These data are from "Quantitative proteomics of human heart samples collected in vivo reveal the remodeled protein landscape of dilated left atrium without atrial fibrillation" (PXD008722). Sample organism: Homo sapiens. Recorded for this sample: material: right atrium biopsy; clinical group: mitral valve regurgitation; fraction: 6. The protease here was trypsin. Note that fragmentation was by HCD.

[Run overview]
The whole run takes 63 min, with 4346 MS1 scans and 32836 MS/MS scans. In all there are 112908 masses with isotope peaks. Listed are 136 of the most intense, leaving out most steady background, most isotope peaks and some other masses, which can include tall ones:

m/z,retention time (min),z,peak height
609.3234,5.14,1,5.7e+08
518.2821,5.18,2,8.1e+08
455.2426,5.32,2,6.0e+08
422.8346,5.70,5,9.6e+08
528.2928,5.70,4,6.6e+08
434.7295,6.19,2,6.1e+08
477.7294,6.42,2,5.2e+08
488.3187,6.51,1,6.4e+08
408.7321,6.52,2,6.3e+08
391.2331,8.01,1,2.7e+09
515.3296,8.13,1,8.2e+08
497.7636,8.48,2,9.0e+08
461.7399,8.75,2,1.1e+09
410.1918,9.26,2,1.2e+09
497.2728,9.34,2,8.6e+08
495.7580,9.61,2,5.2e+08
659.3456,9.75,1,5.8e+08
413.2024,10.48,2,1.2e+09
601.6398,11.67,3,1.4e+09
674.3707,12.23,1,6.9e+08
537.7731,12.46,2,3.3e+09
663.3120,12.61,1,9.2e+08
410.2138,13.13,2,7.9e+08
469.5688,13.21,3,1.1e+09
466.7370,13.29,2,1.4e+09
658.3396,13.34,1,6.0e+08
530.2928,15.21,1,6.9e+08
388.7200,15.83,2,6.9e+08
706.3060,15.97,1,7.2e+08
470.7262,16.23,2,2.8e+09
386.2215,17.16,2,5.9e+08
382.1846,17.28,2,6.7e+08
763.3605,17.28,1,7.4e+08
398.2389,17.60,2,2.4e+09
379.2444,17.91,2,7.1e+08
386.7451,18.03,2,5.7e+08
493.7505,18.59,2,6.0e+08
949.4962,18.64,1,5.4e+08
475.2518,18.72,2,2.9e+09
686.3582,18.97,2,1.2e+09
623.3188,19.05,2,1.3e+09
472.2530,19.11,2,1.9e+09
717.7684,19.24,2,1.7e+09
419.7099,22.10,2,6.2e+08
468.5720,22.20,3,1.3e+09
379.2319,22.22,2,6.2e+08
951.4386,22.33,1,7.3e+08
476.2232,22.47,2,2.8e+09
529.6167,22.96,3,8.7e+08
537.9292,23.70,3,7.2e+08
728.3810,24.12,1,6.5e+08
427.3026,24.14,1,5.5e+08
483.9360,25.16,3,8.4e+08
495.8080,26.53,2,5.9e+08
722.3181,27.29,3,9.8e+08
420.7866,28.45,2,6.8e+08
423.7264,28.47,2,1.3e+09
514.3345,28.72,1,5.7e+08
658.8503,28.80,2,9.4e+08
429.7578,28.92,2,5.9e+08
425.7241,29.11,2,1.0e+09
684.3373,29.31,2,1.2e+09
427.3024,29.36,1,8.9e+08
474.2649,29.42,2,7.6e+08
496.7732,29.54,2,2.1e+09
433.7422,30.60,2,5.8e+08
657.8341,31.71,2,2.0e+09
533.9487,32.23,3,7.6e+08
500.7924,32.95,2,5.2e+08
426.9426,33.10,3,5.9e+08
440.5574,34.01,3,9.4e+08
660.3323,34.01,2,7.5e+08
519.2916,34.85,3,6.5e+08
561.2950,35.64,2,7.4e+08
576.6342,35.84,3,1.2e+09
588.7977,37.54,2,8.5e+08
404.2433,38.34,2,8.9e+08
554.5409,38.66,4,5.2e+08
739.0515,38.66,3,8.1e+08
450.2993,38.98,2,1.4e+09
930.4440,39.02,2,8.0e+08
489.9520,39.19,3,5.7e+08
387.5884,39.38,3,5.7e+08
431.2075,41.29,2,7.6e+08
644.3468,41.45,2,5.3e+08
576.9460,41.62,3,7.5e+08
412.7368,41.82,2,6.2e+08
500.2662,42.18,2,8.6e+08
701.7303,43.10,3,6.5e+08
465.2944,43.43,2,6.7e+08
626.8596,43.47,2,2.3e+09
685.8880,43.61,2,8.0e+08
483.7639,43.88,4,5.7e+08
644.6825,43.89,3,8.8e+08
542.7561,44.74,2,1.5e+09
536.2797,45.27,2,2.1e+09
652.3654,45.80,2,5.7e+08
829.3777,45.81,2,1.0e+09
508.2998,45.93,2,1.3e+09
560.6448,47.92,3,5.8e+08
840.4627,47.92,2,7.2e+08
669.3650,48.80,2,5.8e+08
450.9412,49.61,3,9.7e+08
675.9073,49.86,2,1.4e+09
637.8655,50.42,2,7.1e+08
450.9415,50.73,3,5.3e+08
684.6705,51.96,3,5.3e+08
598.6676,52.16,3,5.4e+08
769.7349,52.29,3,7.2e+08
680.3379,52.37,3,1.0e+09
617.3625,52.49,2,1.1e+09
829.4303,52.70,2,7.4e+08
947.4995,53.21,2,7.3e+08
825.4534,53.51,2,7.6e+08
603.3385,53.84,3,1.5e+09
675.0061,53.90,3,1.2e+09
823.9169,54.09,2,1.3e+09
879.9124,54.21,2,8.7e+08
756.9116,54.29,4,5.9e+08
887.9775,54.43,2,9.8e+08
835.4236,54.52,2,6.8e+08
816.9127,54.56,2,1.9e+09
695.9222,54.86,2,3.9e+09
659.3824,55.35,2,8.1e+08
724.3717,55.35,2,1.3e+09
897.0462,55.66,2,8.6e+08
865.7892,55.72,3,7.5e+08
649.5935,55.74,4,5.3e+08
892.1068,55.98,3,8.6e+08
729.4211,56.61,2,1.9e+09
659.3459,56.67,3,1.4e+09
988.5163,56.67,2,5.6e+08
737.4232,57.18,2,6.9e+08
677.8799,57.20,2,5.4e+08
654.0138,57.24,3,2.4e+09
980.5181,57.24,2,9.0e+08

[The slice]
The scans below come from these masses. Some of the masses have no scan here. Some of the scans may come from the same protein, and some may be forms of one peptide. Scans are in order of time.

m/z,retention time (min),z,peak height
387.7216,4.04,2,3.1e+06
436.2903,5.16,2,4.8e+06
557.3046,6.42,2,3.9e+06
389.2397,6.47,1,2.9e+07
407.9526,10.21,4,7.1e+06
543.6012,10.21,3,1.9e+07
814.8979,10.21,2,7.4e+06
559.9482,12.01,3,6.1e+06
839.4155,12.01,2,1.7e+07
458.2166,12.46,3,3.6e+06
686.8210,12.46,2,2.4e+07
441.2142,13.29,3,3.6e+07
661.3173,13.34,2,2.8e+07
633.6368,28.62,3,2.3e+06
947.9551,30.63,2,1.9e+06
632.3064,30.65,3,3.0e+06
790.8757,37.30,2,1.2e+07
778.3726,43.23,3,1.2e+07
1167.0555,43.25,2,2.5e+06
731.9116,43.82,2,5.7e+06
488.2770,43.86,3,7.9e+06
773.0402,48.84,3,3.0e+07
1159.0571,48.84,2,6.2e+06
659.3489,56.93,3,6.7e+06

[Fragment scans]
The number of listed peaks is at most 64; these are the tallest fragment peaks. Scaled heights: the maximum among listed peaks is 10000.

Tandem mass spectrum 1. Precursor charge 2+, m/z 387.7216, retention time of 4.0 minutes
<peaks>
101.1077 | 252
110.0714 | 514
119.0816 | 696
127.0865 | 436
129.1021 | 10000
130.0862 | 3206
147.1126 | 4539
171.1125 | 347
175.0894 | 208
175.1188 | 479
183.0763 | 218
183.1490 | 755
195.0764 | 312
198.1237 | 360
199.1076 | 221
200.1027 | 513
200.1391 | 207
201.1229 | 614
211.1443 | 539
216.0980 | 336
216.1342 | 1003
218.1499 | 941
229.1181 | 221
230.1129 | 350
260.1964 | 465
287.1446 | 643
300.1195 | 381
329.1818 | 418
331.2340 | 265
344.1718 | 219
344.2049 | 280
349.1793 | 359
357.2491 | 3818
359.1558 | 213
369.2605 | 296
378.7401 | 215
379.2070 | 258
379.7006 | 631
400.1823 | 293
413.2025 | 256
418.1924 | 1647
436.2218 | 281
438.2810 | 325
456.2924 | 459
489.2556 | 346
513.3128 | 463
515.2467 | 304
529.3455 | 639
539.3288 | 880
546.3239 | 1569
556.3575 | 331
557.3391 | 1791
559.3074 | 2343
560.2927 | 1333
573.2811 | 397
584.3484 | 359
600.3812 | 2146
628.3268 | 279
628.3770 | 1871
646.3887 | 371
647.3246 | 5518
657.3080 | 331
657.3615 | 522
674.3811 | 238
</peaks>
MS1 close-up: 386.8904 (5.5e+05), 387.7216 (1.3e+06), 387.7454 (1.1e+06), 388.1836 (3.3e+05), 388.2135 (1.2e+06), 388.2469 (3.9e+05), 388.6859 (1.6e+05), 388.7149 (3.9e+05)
Fragment annotation: 147.1126 [y1] | 260.1964 [y2] | 357.2491 [y3] | 559.3074 [y5] | 344.2049 [y6(2+)] | 216.1342 [b2] | 418.1924 [b4] | 515.2467 [b5] | 628.3268 [b6] | 129.1021 [y1-18] | 130.0862 [y1-17] | 198.1237 [b2-18] | 199.1076 [b2-17] | 400.1823 [b4-18] | 379.2070 [prec-17(2+)] | 300.1195 [internal SDP] | 413.2025 [internal SDPL] | 101.1077 [imm K]
Best hit: SKSDPLK - almost certain, 99%
From: Myomesin-1 (MYOM1, P52179)

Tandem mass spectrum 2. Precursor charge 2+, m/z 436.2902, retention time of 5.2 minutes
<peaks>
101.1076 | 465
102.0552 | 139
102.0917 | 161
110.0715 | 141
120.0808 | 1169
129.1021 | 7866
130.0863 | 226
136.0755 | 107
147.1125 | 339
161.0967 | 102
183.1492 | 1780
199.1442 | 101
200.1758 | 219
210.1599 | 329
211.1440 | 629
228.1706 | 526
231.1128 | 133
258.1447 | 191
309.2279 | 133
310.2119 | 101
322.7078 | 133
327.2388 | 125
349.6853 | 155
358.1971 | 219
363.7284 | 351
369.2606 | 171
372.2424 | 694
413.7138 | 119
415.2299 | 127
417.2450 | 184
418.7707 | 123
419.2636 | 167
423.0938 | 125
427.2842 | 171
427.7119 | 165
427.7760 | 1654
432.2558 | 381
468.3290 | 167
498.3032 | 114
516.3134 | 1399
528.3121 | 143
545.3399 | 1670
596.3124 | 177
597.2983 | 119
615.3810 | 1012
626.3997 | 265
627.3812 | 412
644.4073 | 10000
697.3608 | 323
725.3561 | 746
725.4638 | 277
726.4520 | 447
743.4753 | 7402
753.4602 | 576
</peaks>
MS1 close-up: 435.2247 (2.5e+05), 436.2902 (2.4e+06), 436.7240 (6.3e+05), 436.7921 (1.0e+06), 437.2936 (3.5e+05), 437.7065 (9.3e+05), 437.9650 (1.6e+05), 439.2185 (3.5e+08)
Fragment annotation: 147.1125 [y1] | 432.2558 [y3] | 545.3399 [y4] | 644.4073 [y5] | 322.7078 [y5(2+)] | 743.4753 [y6] | 372.2424 [y6(2+)] | 228.1706 [b2] | 327.2388 [b3] | 725.4638 [b6] | 129.1021 [y1-18] | 130.0863 [y1-17] | 258.1447 [y2-18] | 415.2299 [y3-17] | 528.3121 [y4-17] | 626.3997 [y5-18] | 627.3812 [y5-17] | 726.4520 [y6-17] | 363.7284 [y6-17(2+)] | 210.1599 [b2-18] | 211.1440 [b2-17] | 309.2279 [b3-18] | 310.2119 [b3-17] | 101.1076 [a1] | 200.1758 [a2] | 427.2842 [prec-18(2+)] | 427.7760 [prec-17(2+)] | 199.1442 [internal VV] | 369.2606 [internal VIR] | 468.3290 [internal VVIR] | 498.3032 [internal VIRE] | 102.0552 [imm E]
Best hit: KVVIREK - almost certain, 99%
From: Myomesin-1 (MYOM1, P52179)

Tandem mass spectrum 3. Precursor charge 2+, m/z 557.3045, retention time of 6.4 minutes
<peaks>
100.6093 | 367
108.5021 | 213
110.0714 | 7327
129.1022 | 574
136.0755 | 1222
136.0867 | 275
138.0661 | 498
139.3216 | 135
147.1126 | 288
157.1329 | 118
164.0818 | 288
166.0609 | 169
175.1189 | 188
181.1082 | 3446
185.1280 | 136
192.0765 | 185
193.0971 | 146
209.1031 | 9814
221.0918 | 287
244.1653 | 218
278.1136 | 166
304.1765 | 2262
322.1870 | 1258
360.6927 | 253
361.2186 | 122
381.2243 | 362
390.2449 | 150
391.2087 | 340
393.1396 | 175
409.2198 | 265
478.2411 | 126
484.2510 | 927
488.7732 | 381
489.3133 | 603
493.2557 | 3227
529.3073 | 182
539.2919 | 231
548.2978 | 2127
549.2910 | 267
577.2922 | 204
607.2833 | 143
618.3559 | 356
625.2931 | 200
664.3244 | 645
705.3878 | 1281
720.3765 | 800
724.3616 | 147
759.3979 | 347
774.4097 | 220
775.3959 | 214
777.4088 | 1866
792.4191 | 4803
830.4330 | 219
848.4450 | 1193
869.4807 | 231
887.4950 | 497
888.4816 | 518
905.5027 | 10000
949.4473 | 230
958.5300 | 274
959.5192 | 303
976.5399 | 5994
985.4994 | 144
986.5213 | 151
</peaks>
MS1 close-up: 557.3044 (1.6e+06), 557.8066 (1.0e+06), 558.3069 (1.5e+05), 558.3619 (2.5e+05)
Fragment annotation: 147.1126 [y1] | 390.2449 [y3] | 489.3133 [y4] | 618.3559 [y5] | 705.3878 [y6] | 792.4191 [y7] | 905.5027 [y8] | 976.5399 [y9] | 488.7732 [y9(2+)] | 209.1031 [b2] | 322.1870 [b3] | 409.2198 [b4] | 625.2931 [b6] | 724.3616 [b7] | 484.2510 [b9(2+)] | 129.1022 [y1-18] | 774.4097 [y7-18] | 775.3959 [y7-17] | 887.4950 [y8-18] | 888.4816 [y8-17] | 958.5300 [y9-18] | 959.5192 [y9-17] | 304.1765 [b3-18] | 391.2087 [b4-18] | 478.2411 [b5-18] | 607.2833 [b6-18] | 181.1082 [a2] | 381.2243 [a4] | 548.2978 [prec-18(2+)] | 157.1329 [internal AL-28] | 185.1280 [internal AL] | 110.0714 [imm H]
Best hit: HALSSEVSRK - almost certain, 99%
From: Myomesin-1 (MYOM1, P52179)

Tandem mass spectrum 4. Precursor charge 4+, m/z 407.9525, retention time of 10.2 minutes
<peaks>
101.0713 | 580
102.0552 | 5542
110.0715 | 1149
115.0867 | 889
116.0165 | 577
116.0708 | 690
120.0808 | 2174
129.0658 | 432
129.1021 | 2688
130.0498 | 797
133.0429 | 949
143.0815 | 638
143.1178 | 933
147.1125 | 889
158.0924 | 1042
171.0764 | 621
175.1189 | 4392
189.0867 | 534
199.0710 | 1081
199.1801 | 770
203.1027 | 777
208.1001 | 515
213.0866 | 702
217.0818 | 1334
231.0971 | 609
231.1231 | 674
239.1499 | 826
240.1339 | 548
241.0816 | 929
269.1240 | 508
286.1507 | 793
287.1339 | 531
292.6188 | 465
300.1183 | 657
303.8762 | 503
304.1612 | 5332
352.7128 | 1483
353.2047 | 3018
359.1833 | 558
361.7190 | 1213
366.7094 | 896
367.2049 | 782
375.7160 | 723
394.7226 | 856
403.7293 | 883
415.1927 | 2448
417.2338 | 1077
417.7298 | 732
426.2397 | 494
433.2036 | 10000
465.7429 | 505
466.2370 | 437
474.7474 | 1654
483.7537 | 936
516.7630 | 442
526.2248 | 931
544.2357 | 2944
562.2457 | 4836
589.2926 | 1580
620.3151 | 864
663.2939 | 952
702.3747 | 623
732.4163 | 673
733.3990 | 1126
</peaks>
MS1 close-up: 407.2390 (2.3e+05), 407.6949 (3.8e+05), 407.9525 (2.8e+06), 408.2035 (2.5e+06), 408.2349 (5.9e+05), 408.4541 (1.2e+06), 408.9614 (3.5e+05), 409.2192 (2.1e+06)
Fragment annotation: 175.1189 [y1] | 304.1612 [y2] | 433.2036 [y3] | 562.2457 [y4] | 663.2939 [y5] | 375.7160 [b7(2+)] | 426.2397 [b8(2+)] | 483.7537 [b9(2+)] | 158.0924 [y1-17] | 286.1507 [y2-18] | 287.1339 [y2-17] | 415.1927 [y3-18] | 208.1001 [y3-18(2+)] | 544.2357 [y4-18] | 239.1499 [b2-18] | 240.1339 [b2-17] | 120.0808 [b2-18(2+)] | 620.3151 [b6-17] | 732.4163 [b7-18] | 733.3990 [b7-17] | 366.7094 [b7-18(2+)] | 367.2049 [b7-17(2+)] | 417.2338 [b8-18(2+)] | 417.7298 [b8-17(2+)] | 474.7474 [b9-18(2+)] | 101.0713 [a1] | 189.0867 [internal TD-28] | 199.0710 [internal TD-18] | 203.1027 [internal TE-28] | 213.0866 [internal TE-18] | 217.0818 [internal TD] | 231.0971 [internal TE] | 102.0552 [imm E] | 110.0715 [imm H]
Best hit: QKHVSGITDTEEER - almost certain, 99%
From: Myomesin-1 (MYOM1, P52179)

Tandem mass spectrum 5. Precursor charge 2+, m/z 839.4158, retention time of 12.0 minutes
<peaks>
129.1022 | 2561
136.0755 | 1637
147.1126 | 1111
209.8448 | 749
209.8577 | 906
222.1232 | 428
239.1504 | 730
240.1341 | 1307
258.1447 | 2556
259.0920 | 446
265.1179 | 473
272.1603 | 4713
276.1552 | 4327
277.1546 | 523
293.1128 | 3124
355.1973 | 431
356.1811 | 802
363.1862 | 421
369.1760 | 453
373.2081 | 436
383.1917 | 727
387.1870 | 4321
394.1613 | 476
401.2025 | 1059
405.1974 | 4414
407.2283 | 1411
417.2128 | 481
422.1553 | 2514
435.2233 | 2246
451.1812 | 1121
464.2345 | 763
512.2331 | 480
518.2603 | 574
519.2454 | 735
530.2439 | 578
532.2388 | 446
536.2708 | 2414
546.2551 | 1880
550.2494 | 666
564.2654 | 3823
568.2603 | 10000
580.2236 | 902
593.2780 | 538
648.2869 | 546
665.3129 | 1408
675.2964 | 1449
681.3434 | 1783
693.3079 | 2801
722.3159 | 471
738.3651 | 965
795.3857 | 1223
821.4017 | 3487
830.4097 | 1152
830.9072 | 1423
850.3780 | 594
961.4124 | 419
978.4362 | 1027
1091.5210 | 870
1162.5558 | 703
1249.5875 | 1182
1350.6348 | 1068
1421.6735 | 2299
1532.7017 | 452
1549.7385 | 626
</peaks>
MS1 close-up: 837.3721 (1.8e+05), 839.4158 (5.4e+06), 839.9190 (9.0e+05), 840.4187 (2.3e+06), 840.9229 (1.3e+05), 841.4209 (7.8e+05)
Fragment annotation: 147.1126 [y1] | 276.1552 [y2] | 363.1862 [y3] | 464.2345 [y4] | 593.2780 [y5] | 722.3159 [y6] | 850.3780 [y7] | 978.4362 [y8] | 1091.5210 [y9] | 1162.5558 [y10] | 1249.5875 [y11] | 1350.6348 [y12] | 1421.6735 [y13] | 1549.7385 [y14] | 129.1022 [y1-18] | 258.1447 [y2-18] | 961.4124 [y8-17] | 1532.7017 [y14-17] | 239.1504 [b2-18] | 240.1341 [b2-17] | 830.4097 [prec-18(2+)] | 830.9072 [prec-17(2+)] | 272.1603 [internal SAL] | 373.2081 [internal TSAL]
Best hit: KQATSALQQEETSEK - almost certain, 99%
From: Myomesin-1 (MYOM1, P52179)

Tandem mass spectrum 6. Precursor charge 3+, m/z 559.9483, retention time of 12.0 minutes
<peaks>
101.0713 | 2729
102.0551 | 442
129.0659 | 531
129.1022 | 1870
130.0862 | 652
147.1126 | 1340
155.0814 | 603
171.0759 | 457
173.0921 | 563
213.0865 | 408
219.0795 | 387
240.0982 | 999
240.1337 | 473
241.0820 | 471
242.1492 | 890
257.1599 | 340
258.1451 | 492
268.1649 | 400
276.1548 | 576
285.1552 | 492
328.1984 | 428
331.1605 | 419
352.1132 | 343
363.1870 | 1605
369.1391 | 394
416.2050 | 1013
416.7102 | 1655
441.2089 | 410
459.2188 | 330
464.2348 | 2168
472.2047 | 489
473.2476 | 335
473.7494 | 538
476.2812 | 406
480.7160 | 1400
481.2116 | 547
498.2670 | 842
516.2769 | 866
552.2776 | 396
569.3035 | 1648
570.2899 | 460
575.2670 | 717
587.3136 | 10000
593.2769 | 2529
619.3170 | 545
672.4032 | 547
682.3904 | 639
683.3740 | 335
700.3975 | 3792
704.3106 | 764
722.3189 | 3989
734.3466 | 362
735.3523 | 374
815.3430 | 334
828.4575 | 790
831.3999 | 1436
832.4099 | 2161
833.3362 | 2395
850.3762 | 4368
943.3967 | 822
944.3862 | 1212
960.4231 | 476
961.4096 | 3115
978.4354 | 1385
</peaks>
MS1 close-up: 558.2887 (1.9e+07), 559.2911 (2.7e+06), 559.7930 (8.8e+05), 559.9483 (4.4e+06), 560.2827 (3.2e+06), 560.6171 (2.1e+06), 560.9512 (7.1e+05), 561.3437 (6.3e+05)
Same neutral mass as scan 5, at another charge and at about the same time. Shared peaks include that scan's y1, y2, y3, y4, y5, y6, y7 and y8.
Fragment annotation: 147.1126 [y1] | 276.1548 [y2] | 363.1870 [y3] | 464.2348 [y4] | 593.2769 [y5] | 722.3189 [y6] | 850.3762 [y7] | 978.4354 [y8] | 257.1599 [b2] | 328.1984 [b3] | 516.2769 [b5] | 587.3136 [b6] | 700.3975 [b7] | 828.4575 [b8] | 129.1022 [y1-18] | 130.0862 [y1-17] | 258.1451 [y2-18] | 173.0921 [y3-18(2+)] | 575.2670 [y5-18] | 704.3106 [y6-18] | 960.4231 [y8-18] | 961.4096 [y8-17] | 480.7160 [y8-18(2+)] | 481.2116 [y8-17(2+)] | 240.1337 [b2-17] | 498.2670 [b5-18] | 569.3035 [b6-18] | 570.2899 [b6-17] | 285.1552 [b6-18(2+)] | 682.3904 [b7-18] | 683.3740 [b7-17] | 672.4032 [a7] | 242.1492 [internal LQ] | 331.1605 [internal ATSA] | 101.0713 [imm Q] | 102.0551 [imm E]
Best hit: KQATSALQQEETSEK - almost certain, 99%
From: Myomesin-1 (MYOM1, P52179)

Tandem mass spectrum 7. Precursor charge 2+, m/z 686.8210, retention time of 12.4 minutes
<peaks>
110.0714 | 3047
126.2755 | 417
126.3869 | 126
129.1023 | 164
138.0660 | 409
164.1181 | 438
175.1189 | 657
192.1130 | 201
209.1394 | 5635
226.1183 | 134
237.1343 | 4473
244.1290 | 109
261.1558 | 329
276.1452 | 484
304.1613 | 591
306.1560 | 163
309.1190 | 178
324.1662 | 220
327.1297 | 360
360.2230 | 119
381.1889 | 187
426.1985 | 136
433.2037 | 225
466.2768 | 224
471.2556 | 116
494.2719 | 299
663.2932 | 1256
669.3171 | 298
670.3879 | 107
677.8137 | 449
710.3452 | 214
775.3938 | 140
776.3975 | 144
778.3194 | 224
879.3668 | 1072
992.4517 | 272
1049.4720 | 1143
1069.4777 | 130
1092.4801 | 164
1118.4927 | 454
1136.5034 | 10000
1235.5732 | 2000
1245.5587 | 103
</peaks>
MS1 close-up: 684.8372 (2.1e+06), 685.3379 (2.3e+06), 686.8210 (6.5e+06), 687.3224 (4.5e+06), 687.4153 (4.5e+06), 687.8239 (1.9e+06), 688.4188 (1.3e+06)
Against scan 4, the neutral mass is about 256.15 Da lighter. The peaks in common include that scan's y1, y2, y3 and y5.
Fragment annotation: 175.1189 [y1] | 304.1613 [y2] | 433.2037 [y3] | 663.2932 [y5] | 778.3194 [y6] | 879.3668 [y7] | 992.4517 [y8] | 1049.4720 [y9] | 1136.5034 [y10] | 1235.5732 [y11] | 237.1343 [b2] | 324.1662 [b3] | 381.1889 [b4] | 494.2719 [b5] | 710.3452 [b7] | 1069.4777 [b10] | 1118.4927 [y10-18] | 306.1560 [b3-18] | 209.1394 [a2] | 466.2768 [a5] | 677.8137 [prec-18(2+)] | 226.1183 [internal VSG-18] | 244.1290 [internal VSG] | 110.0714 [imm H]
Best hit: HVSGITDTEEER - almost certain, 99%
From: Myomesin-1 (MYOM1, P52179)

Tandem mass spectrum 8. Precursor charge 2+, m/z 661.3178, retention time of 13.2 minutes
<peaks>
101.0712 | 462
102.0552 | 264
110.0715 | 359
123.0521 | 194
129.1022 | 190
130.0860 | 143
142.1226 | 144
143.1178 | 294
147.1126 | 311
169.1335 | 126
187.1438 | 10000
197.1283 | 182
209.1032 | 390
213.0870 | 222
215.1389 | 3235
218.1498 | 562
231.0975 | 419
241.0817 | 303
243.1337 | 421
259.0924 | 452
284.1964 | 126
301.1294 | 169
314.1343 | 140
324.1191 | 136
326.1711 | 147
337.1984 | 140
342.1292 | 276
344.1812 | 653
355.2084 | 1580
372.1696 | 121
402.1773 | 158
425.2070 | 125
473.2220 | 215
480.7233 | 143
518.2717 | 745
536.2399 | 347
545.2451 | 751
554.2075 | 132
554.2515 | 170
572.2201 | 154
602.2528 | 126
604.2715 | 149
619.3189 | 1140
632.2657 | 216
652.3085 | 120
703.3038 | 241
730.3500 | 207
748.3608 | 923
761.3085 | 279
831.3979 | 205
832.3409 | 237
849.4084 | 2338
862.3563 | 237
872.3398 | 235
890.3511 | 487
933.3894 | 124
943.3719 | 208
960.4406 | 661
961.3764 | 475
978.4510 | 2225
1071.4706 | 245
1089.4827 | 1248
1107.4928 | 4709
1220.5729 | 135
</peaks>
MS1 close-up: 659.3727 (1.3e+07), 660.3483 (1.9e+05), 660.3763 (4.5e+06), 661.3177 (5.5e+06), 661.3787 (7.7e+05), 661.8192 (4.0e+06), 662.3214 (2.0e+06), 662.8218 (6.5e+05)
Fragment annotation: 147.1126 [y1] | 218.1498 [y2] | 355.2084 [y3] | 518.2717 [y4] | 619.3189 [y5] | 748.3608 [y6] | 849.4084 [y7] | 425.2070 [y7(2+)] | 978.4510 [y8] | 1107.4928 [y9] | 554.2515 [y9(2+)] | 1220.5729 [y10] | 215.1389 [b2] | 344.1812 [b3] | 473.2220 [b4] | 129.1022 [y1-18] | 130.0860 [y1-17] | 337.1984 [y3-18] | 730.3500 [y6-18] | 831.3979 [y7-18] | 960.4406 [y8-18] | 480.7233 [y8-18(2+)] | 1089.4827 [y9-18] | 545.2451 [y9-18(2+)] | 197.1283 [b2-18] | 326.1711 [b3-18] | 187.1438 [a2] | 652.3085 [prec-18(2+)] | 209.1032 [internal HA] | 213.0870 [internal ET-18] | 231.0975 [internal ET] | 241.0817 [internal EE-18] | 243.1337 [internal LE] | 259.0924 [internal EE] | 301.1294 [internal YH] | 402.1773 [internal TYH] | 102.0552 [imm E] | 110.0715 [imm H]
Best hit: TLEETETYHAK - almost certain, 99%
From: Myomesin-1 (MYOM1, P52179)

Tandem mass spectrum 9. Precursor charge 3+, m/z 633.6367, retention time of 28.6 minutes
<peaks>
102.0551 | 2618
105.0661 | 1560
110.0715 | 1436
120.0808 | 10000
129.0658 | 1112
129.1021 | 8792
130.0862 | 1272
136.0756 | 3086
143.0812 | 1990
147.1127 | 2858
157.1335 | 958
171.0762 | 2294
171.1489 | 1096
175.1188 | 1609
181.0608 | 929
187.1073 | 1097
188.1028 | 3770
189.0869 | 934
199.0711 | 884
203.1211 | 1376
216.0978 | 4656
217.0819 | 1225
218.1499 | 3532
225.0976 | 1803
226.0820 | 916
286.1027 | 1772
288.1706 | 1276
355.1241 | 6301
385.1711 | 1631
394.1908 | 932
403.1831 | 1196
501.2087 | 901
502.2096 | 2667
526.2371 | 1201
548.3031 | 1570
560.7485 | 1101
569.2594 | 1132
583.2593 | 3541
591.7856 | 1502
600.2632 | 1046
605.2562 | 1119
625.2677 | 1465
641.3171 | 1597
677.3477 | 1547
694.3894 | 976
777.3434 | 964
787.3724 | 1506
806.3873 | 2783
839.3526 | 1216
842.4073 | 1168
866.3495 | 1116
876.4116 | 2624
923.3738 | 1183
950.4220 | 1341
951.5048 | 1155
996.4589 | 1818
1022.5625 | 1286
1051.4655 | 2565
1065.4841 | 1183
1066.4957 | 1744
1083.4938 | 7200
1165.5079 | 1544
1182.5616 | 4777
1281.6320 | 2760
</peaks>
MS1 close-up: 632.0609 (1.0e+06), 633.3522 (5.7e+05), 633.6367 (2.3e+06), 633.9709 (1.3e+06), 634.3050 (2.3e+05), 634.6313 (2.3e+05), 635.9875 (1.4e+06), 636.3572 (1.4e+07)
Fragment annotation: 147.1127 [y1] | 218.1499 [y2] | 548.3031 [y5] | 677.3477 [y6] | 806.3873 [y7] | 996.4589 [y8] | 1083.4938 [y9] | 1182.5616 [y10] | 591.7856 [y10(2+)] | 1281.6320 [y11] | 641.3171 [y11(2+)] | 842.4073 [y15(2+)] | 216.0978 [b2] | 129.1021 [y1-18] | 130.0862 [y1-17] | 1065.4841 [y9-18] | 199.0711 [b2-17] | 600.2632 [b6-18] | 188.1028 [a2] | 403.1831 [internal DTSV] | 102.0551 [imm E]
Best hit: NTDTSVVVSW[Trp->Kynurenin]EESKDAK - highly likely, 90%
From: Myomesin-1 (MYOM1, P52179)

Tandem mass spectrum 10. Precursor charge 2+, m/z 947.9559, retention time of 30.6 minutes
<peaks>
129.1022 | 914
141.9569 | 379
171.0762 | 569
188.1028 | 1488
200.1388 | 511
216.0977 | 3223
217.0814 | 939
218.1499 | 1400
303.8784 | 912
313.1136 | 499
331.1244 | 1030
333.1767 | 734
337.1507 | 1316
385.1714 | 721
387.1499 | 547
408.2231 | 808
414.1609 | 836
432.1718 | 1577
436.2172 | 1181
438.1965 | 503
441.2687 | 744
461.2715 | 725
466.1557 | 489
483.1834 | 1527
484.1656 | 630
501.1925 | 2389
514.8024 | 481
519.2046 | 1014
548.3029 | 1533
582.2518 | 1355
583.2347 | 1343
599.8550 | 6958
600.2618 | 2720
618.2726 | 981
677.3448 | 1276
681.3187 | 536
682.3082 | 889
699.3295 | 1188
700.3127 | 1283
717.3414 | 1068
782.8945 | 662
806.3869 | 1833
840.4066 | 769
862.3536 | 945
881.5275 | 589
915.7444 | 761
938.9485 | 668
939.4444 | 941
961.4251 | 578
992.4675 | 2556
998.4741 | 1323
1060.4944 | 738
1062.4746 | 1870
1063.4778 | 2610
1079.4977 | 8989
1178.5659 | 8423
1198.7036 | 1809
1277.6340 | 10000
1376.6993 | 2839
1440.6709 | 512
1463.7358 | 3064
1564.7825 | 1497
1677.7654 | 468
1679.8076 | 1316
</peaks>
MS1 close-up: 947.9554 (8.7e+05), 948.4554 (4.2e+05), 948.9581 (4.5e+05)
Relative to scan 9, the neutral mass is about 3.99 Da lighter. Shared peaks include that scan's b2, y2, y5, y6 and y7. Moved by the same mass, divided by the ion's charge: that scan's y8 to 992.4675, y9 to 1079.4977, y10 to 1178.5659, y11 to 1277.6340, y15(2+) to 840.4066.
Fragment annotation: 218.1499 [y2] | 333.1767 [y3] | 461.2715 [y4] | 548.3029 [y5] | 677.3448 [y6] | 806.3869 [y7] | 992.4675 [y8] | 1079.4977 [y9] | 1178.5659 [y10] | 1277.6340 [y11] | 1376.6993 [y12] | 1463.7358 [y13] | 1564.7825 [y14] | 782.8945 [y14(2+)] | 1679.8076 [y15] | 840.4066 [y15(2+)] | 216.0977 [b2] | 331.1244 [b3] | 432.1718 [b4] | 519.2046 [b5] | 618.2726 [b6] | 717.3414 [b7] | 1677.7654 [b15] | 129.1022 [y1-18] | 200.1388 [y2-18] | 1062.4746 [y9-17] | 313.1136 [b3-18] | 414.1609 [b4-18] | 501.1925 [b5-18] | 600.2618 [b6-18] | 699.3295 [b7-18] | 700.3127 [b7-17] | 188.1028 [a2] | 938.9485 [prec-18(2+)] | 939.4444 [prec-17(2+)] | 217.0814 [internal TD]
Best hit: NTDTSVVVSWEESKDAK - almost certain, 99%
From: Myomesin-1 (MYOM1, P52179)

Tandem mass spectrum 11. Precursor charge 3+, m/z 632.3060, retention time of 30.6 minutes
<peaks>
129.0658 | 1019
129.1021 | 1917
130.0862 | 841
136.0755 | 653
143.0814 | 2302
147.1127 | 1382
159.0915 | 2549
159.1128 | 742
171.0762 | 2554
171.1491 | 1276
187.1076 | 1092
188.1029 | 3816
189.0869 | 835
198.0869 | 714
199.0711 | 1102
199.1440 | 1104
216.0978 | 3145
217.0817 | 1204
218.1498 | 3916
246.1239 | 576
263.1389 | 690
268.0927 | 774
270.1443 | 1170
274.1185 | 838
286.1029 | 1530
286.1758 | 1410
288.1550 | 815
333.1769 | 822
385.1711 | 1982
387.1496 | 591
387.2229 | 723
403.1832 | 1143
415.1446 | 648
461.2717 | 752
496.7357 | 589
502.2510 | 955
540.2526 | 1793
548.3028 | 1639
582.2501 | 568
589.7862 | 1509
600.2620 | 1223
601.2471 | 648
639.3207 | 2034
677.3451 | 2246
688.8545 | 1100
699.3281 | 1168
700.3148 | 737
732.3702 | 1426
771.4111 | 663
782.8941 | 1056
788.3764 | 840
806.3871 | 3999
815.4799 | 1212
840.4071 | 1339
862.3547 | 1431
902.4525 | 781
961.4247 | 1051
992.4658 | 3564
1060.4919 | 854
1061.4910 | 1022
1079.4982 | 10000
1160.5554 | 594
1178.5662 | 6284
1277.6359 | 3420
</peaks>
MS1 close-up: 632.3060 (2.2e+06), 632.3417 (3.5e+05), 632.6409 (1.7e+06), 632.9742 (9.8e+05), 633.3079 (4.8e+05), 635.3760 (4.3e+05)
The same neutral mass as scan 10, at another charge and at about the same time. The peaks in common include that scan's y6, y7, y8, y9, y10, y11, y14(2+) and y15(2+).
Fragment annotation: 147.1127 [y1] | 218.1498 [y2] | 333.1769 [y3] | 461.2717 [y4] | 548.3028 [y5] | 677.3451 [y6] | 806.3871 [y7] | 992.4658 [y8] | 496.7357 [y8(2+)] | 1079.4982 [y9] | 540.2526 [y9(2+)] | 1178.5662 [y10] | 589.7862 [y10(2+)] | 1277.6359 [y11] | 639.3207 [y11(2+)] | 688.8545 [y12(2+)] | 732.3702 [y13(2+)] | 782.8941 [y14(2+)] | 840.4071 [y15(2+)] | 216.0978 [b2] | 129.1021 [y1-18] | 130.0862 [y1-17] | 788.3764 [y7-18] | 1061.4910 [y9-18] | 1160.5554 [y10-18] | 198.0869 [b2-18] | 199.0711 [b2-17] | 415.1446 [b4-17] | 600.2620 [b6-18] | 601.2471 [b6-17] | 699.3281 [b7-18] | 700.3148 [b7-17] | 188.1029 [a2] | 159.1128 [internal SV-28] | 171.0762 [internal TS-18] | 171.1491 [internal VV-28] | 187.1076 [internal SV] | 189.0869 [internal TS] | 199.1440 [internal VV] | 217.0817 [internal TD] | 246.1239 [internal SW-28] | 270.1443 [internal TSV-18] | 274.1185 [internal SW] | 286.1758 [internal SVV] | 288.1550 [internal TSV] | 387.2229 [internal TSVV] | 403.1832 [internal DTSV] | 159.0915 [imm W]
Best hit: NTDTSVVVSWEESKDAK - almost certain, 99%
From: Myomesin-1 (MYOM1, P52179)

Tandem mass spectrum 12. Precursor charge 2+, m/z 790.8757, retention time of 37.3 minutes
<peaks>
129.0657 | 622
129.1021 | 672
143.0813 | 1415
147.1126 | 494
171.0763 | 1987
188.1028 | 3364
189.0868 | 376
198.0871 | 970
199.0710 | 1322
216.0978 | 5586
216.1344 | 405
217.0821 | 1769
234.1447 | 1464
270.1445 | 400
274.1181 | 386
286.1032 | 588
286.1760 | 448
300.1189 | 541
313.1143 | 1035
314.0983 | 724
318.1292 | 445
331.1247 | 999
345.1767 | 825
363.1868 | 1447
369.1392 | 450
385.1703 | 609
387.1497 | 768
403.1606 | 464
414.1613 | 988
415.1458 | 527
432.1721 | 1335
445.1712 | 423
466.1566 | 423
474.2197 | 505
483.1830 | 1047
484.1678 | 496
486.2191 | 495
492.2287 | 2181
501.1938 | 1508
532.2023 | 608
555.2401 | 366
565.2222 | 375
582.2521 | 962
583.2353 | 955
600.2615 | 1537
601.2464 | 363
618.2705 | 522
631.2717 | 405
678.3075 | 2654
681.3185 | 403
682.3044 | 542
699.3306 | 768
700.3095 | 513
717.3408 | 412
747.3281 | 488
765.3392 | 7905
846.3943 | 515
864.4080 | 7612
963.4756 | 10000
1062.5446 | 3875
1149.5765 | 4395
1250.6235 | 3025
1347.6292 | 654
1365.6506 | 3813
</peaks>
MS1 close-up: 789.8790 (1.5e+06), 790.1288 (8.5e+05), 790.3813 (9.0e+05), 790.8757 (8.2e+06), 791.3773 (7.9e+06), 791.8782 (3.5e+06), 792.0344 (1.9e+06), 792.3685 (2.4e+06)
Compared with scan 11, the neutral mass is about 314.16 Da lighter. Recurring here: scan 11's b2 and y1. Moved by the same mass: scan 11's y5 to 234.1447 (y2 here), y6 to 363.1868 (y3 here), y7 to 492.2287 (y4 here), y8 to 678.3075 (y5 here), y9 to 765.3392 (y6 here).
Fragment annotation: 147.1126 [y1] | 234.1447 [y2] | 363.1868 [y3] | 492.2287 [y4] | 678.3075 [y5] | 765.3392 [y6] | 864.4080 [y7] | 963.4756 [y8] | 1062.5446 [y9] | 1149.5765 [y10] | 1250.6235 [y11] | 1365.6506 [y12] | 216.0978 [b2] | 331.1247 [b3] | 432.1721 [b4] | 618.2705 [b6] | 717.3408 [b7] | 129.1021 [y1-18] | 216.1344 [y2-18] | 345.1767 [y3-18] | 474.2197 [y4-18] | 747.3281 [y6-18] | 846.3943 [y7-18] | 198.0871 [b2-18] | 199.0710 [b2-17] | 313.1143 [b3-18] | 314.0983 [b3-17] | 414.1613 [b4-18] | 415.1458 [b4-17] | 501.1938 [b5-18] | 600.2615 [b6-18] | 601.2464 [b6-17] | 699.3306 [b7-18] | 700.3095 [b7-17] | 188.1028 [a2] | 171.0763 [internal TS-18] | 189.0868 [internal TS] | 217.0821 [internal TD] | 274.1181 [internal SW] | 286.1760 [internal SVV] | 300.1189 [internal TDT-18] | 318.1292 [internal TDT] | 403.1606 [internal SWE] | 445.1712 [internal WEE] | 532.2023 [internal SWEE]
Best hit: NTDTSVVVSWEESK - almost certain, 99%
From: Myomesin-1 (MYOM1, P52179)

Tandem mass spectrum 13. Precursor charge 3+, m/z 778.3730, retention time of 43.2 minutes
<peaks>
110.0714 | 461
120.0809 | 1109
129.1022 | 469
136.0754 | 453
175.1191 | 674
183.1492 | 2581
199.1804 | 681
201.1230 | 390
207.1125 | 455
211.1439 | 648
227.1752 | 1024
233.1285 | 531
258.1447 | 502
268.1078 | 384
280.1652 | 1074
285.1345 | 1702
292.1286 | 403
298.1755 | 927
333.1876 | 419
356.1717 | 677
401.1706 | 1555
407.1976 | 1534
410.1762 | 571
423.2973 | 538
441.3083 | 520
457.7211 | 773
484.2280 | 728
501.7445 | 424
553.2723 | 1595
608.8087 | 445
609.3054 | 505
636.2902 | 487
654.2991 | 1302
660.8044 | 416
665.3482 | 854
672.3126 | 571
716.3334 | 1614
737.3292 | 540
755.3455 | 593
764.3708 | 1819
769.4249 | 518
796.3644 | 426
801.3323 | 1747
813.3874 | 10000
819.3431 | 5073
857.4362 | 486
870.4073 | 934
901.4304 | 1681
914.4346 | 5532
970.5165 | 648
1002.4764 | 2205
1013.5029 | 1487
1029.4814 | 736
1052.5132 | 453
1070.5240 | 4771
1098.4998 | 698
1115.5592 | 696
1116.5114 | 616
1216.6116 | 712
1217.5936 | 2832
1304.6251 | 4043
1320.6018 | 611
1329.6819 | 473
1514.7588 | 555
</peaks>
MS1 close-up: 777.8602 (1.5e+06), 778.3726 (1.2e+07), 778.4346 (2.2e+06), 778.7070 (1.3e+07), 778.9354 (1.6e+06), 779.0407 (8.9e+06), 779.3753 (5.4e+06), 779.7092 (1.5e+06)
Fragment annotation: 175.1191 [y1] | 333.1876 [y3] | 553.2723 [y5] | 716.3334 [y6] | 813.3874 [y7] | 407.1976 [y7(2+)] | 914.4346 [y8] | 457.7211 [y8(2+)] | 1013.5029 [y9] | 1070.5240 [y10] | 1217.5936 [y11] | 609.3054 [y11(2+)] | 1304.6251 [y12] | 1514.7588 [y14] | 285.1345 [b2] | 356.1717 [b3] | 484.2280 [b5] | 672.3126 [b7] | 819.3431 [b8] | 410.1762 [b8(2+)] | 1029.4814 [b10] | 1116.5114 [b11] | 1320.6018 [b13] | 660.8044 [b13(2+)] | 796.3644 [y7-17] | 1052.5132 [y10-18] | 654.2991 [b7-18] | 755.3455 [b8-64] | 801.3323 [b8-18] | 401.1706 [b8-18(2+)] | 1098.4998 [b11-18] | 183.1492 [internal PL-28] | 201.1230 [internal LS] | 211.1439 [internal PL] | 258.1447 [internal GVT] | 280.1652 [internal PLS-18] | 292.1286 [internal SFG] | 298.1755 [internal PLS] | 110.0714 [imm H] | 120.0809 [imm F] | 136.0754 [imm Y]
Best hit: FHAGASTM[Oxidation]PLSFGVTPYGYASR - almost certain, 99%
From: Myomesin-1 (MYOM1, P52179)
Probably mixed in: LILTLTHGTAVC[Carbamidomethyl]TR, 2+, precursor 778.43. Ions: 227.1752 [b2] | 441.3083 [b4] | 764.3708 [y7] | 901.4304 [y8] | 1002.4764 [y9] | 1115.5592 [y10] | 1216.6116 [y11]

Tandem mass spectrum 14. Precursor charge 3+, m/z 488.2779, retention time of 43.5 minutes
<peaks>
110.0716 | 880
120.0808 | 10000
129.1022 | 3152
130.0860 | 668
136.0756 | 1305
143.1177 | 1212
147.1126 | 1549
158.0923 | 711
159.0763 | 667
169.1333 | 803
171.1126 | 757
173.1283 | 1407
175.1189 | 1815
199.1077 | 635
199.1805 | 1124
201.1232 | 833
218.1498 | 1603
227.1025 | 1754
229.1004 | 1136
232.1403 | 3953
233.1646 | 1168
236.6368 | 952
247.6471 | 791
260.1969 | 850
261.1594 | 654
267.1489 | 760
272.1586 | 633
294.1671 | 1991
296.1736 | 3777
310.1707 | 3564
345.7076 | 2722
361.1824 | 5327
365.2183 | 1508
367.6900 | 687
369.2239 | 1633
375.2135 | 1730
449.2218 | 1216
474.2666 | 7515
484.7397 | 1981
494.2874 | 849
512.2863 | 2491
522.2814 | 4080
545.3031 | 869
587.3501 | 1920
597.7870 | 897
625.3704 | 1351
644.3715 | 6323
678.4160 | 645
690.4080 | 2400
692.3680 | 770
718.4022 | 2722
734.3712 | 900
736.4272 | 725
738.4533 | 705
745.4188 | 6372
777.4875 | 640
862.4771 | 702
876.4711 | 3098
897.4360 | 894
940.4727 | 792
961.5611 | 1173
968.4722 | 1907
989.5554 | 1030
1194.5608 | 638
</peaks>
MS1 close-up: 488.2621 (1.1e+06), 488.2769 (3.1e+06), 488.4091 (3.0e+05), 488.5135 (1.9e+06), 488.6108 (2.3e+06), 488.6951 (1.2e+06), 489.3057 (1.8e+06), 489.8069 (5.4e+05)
Fragment annotation: 175.1189 [y1] | 232.1403 [y2] | 361.1824 [y3] | 474.2666 [y4] | 587.3501 [y5] | 644.3715 [y6] | 745.4188 [y7] | 375.2135 [b3] | 522.2814 [b4] | 310.1707 [b5(2+)] | 718.4022 [b6] | 876.4711 [b8] | 989.5554 [b9] | 158.0923 [y1-17] | 494.2874 [a4] | 690.4080 [a6] | 961.5611 [a9] | 143.1177 [internal GL-28] | 159.0763 [internal TG] | 171.1126 [internal GL] | 173.1283 [internal VT-28] | 201.1232 [internal VT] | 272.1586 [internal TGL] | 120.0808 [imm F]
Best hit: FARFPVTGLIEGR - almost certain, 99%
From: Myomesin-1 (MYOM1, P52179)

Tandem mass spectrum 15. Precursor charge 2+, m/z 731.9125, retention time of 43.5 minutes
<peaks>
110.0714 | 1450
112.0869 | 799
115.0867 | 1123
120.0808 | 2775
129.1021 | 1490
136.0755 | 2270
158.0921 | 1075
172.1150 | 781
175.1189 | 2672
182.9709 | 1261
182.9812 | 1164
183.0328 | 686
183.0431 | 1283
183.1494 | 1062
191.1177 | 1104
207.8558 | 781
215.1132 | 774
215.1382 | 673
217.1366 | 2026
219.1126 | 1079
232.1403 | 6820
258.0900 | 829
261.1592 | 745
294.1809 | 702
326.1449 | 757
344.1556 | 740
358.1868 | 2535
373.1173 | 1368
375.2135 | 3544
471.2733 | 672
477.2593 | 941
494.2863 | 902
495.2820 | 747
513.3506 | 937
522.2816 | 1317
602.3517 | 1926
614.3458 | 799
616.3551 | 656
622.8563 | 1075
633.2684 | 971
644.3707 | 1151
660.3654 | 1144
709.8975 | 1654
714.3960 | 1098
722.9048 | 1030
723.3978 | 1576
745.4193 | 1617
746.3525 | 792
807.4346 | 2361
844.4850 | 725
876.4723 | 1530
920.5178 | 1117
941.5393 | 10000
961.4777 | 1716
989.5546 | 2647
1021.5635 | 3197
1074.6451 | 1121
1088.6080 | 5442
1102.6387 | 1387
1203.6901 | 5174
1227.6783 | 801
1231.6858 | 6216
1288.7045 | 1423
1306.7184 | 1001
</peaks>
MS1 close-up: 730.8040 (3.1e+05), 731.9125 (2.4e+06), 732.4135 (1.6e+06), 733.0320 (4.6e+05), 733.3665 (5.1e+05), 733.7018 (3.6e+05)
Same neutral mass as scan 14, in a different charge state and at about the same time. The peaks in common include that scan's b3, b4, b8, b9, y1, y2, y6 and y7.
Fragment annotation: 175.1189 [y1] | 232.1403 [y2] | 644.3707 [y6] | 745.4193 [y7] | 844.4850 [y8] | 941.5393 [y9] | 471.2733 [y9(2+)] | 1088.6080 [y10] | 622.8563 [y11(2+)] | 219.1126 [b2] | 375.2135 [b3] | 522.2816 [b4] | 876.4723 [b8] | 989.5546 [b9] | 495.2820 [b9(2+)] | 1102.6387 [b10] | 1231.6858 [b11] | 1288.7045 [b12] | 158.0921 [y1-17] | 215.1132 [y2-17] | 344.1556 [y3-17] | 1227.6783 [y11-17] | 614.3458 [y11-17(2+)] | 358.1868 [b3-17] | 191.1177 [a2] | 494.2863 [a4] | 1074.6451 [a10] | 1203.6901 [a11] | 722.9048 [prec-18(2+)] | 723.3978 [prec-17(2+)] | 112.0869 [imm R-17] | 120.0808 [imm F]
Best hit: FARFPVTGLIEGR - almost certain, 99%
From: Myomesin-1 (MYOM1, P52179)

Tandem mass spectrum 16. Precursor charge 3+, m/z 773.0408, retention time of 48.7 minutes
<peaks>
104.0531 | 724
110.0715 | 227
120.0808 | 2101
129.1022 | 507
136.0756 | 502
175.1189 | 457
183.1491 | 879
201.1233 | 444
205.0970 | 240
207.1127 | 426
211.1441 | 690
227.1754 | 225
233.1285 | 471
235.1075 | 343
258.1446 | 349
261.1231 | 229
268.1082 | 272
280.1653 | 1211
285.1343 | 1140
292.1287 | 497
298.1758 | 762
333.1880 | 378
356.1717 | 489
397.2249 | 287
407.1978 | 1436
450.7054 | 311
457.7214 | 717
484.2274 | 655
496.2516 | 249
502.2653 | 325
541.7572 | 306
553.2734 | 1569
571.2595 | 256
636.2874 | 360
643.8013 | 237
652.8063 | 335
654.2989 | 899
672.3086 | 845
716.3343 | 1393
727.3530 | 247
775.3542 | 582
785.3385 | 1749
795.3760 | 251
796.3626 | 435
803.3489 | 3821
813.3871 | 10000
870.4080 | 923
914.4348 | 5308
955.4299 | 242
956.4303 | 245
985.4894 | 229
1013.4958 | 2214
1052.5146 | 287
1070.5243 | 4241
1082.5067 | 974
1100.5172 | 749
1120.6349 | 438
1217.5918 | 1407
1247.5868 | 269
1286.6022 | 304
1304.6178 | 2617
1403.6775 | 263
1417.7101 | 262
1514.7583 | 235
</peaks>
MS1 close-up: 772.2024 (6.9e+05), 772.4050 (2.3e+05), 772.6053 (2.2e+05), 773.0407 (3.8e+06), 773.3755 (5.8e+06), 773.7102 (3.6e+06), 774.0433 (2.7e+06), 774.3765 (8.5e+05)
Compared with scan 13, the neutral mass is about 16.00 Da lighter. Recurring here: that scan's y6, y7, y7(2+), y8, y8(2+), y10, y11 and y14. Moved by the same mass, divided by the ion's charge: that scan's b8 to 803.3489, b11 to 1100.5172, b13 to 1304.6178, b13(2+) to 652.8063.
Fragment annotation: 175.1189 [y1] | 333.1880 [y3] | 496.2516 [y4] | 553.2734 [y5] | 716.3343 [y6] | 813.3871 [y7] | 407.1978 [y7(2+)] | 914.4348 [y8] | 457.7214 [y8(2+)] | 1070.5243 [y10] | 1217.5918 [y11] | 1417.7101 [y13] | 1514.7583 [y14] | 285.1343 [b2] | 356.1717 [b3] | 484.2274 [b5] | 571.2595 [b6] | 672.3086 [b7] | 803.3489 [b8] | 450.7054 [b9(2+)] | 1100.5172 [b11] | 1247.5868 [b12] | 1304.6178 [b13] | 652.8063 [b13(2+)] | 1403.6775 [b14] | 795.3760 [y7-18] | 796.3626 [y7-17] | 1052.5146 [y10-18] | 654.2989 [b7-18] | 785.3385 [b8-18] | 1082.5067 [b11-18] | 541.7572 [b11-18(2+)] | 1286.6022 [b13-18] | 643.8013 [b13-18(2+)] | 775.3542 [a8] | 183.1491 [internal PL-28] | 201.1233 [internal LS] | 205.0970 [internal FG] | 207.1127 [internal SF-28] | 211.1441 [internal PL] | 233.1285 [internal PY-28] | 235.1075 [internal SF] | 258.1446 [internal GVT] | 261.1231 [internal PY] | 280.1653 [internal PLS-18] | 292.1287 [internal SFG] | 298.1758 [internal PLS] | 502.2653 [internal PLSFG] | 104.0531 [imm M] | 110.0715 [imm H] | 120.0808 [imm F] | 136.0756 [imm Y]
Best hit: FHAGASTMPLSFGVTPYGYASR - almost certain, 99%
From: Myomesin-1 (MYOM1, P52179)

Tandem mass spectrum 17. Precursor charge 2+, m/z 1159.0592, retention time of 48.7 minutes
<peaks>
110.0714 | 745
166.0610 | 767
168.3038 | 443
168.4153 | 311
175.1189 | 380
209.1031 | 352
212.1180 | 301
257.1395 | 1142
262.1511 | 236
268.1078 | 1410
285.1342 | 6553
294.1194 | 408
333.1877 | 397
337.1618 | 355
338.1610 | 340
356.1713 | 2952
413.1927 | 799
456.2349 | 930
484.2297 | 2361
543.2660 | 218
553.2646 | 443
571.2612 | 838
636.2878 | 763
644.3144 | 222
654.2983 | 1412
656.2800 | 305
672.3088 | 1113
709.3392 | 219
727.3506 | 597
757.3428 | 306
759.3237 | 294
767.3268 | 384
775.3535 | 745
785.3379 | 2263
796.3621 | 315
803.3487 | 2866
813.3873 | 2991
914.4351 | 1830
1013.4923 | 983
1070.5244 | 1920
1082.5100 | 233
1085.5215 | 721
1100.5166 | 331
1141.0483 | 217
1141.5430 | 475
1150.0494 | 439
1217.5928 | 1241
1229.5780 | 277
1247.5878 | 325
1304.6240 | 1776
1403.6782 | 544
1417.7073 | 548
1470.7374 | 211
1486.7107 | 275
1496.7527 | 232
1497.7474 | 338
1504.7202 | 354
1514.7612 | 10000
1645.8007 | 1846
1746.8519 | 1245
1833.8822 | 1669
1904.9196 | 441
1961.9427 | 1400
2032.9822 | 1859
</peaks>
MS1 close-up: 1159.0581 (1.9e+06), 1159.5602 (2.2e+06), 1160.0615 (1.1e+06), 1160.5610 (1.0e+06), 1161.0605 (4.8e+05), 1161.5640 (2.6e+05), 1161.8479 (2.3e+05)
The same neutral mass as scan 16, at another charge and at about the same time. Shared peaks include that scan's y1, y3, y7, y8, y10, y11, y13 and y14.
Fragment annotation: 175.1189 [y1] | 262.1511 [y2] | 333.1877 [y3] | 813.3873 [y7] | 914.4351 [y8] | 1070.5244 [y10] | 1217.5928 [y11] | 1417.7073 [y13] | 1514.7612 [y14] | 1645.8007 [y15] | 1746.8519 [y16] | 1833.8822 [y17] | 1904.9196 [y18] | 1961.9427 [y19] | 2032.9822 [y20] | 1085.5215 [y21(2+)] | 285.1342 [b2] | 356.1713 [b3] | 413.1927 [b4] | 484.2297 [b5] | 571.2612 [b6] | 672.3088 [b7] | 803.3487 [b8] | 1013.4923 [b10] | 1100.5166 [b11] | 1247.5878 [b12] | 1403.6782 [b14] | 1504.7202 [b15] | 796.3621 [y7-17] | 1496.7527 [y14-18] | 1497.7474 [y14-17] | 338.1610 [b3-18] | 654.2983 [b7-18] | 785.3379 [b8-18] | 1082.5100 [b11-18] | 1229.5780 [b12-18] | 1486.7107 [b15-18] | 257.1395 [a2] | 456.2349 [a5] | 543.2660 [a6] | 644.3144 [a7] | 775.3535 [a8] | 1150.0494 [prec-18(2+)] | 209.1031 [internal HA] | 337.1618 [internal HAGA] | 110.0714 [imm H]
Best hit: FHAGASTMPLSFGVTPYGYASR - almost certain, 99%
From: Myomesin-1 (MYOM1, P52179)

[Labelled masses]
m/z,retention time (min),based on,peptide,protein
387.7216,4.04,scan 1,SKSDPLK,MYOM1
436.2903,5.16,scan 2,KVVIREK,MYOM1
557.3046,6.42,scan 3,HALSSEVSRK,MYOM1
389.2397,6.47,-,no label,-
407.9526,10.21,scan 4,QKHVSGITDTEEER,MYOM1
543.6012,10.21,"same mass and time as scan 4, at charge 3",QKHVSGITDTEEER,MYOM1
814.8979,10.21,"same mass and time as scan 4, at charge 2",QKHVSGITDTEEER,MYOM1
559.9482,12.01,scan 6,KQATSALQQEETSEK,MYOM1
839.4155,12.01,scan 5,KQATSALQQEETSEK,MYOM1
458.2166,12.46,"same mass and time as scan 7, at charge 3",HVSGITDTEEER,MYOM1
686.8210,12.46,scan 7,HVSGITDTEEER,MYOM1
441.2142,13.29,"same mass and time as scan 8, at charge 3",TLEETETYHAK,MYOM1
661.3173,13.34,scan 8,TLEETETYHAK,MYOM1
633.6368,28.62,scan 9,NTDTSVVVSW[Trp->Kynurenin]EESKDAK,MYOM1
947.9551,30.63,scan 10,NTDTSVVVSWEESKDAK,MYOM1
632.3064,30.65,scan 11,NTDTSVVVSWEESKDAK,MYOM1
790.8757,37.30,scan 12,NTDTSVVVSWEESK,MYOM1
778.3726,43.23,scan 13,FHAGASTM[Oxidation]PLSFGVTPYGYASR,MYOM1
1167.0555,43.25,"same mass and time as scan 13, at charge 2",FHAGASTM[Oxidation]PLSFGVTPYGYASR,MYOM1
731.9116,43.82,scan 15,FARFPVTGLIEGR,MYOM1
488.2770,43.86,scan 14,FARFPVTGLIEGR,MYOM1
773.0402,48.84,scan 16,FHAGASTMPLSFGVTPYGYASR,MYOM1
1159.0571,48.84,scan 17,FHAGASTMPLSFGVTPYGYASR,MYOM1
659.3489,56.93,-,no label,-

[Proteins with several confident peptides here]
- Scans 1, 2, 3, 4, 5, 6, 7, 8, 9, 10, 11, 12, 13, 14, 15, 16 and 17: 11 peptides of Myomesin-1 (MYOM1, P52179). These scans cover residues 76-85, 145-158, 224-238, 242-248, 257-267, 381-402, 566-578, 750-766 and 920-926 of its 1685 residues.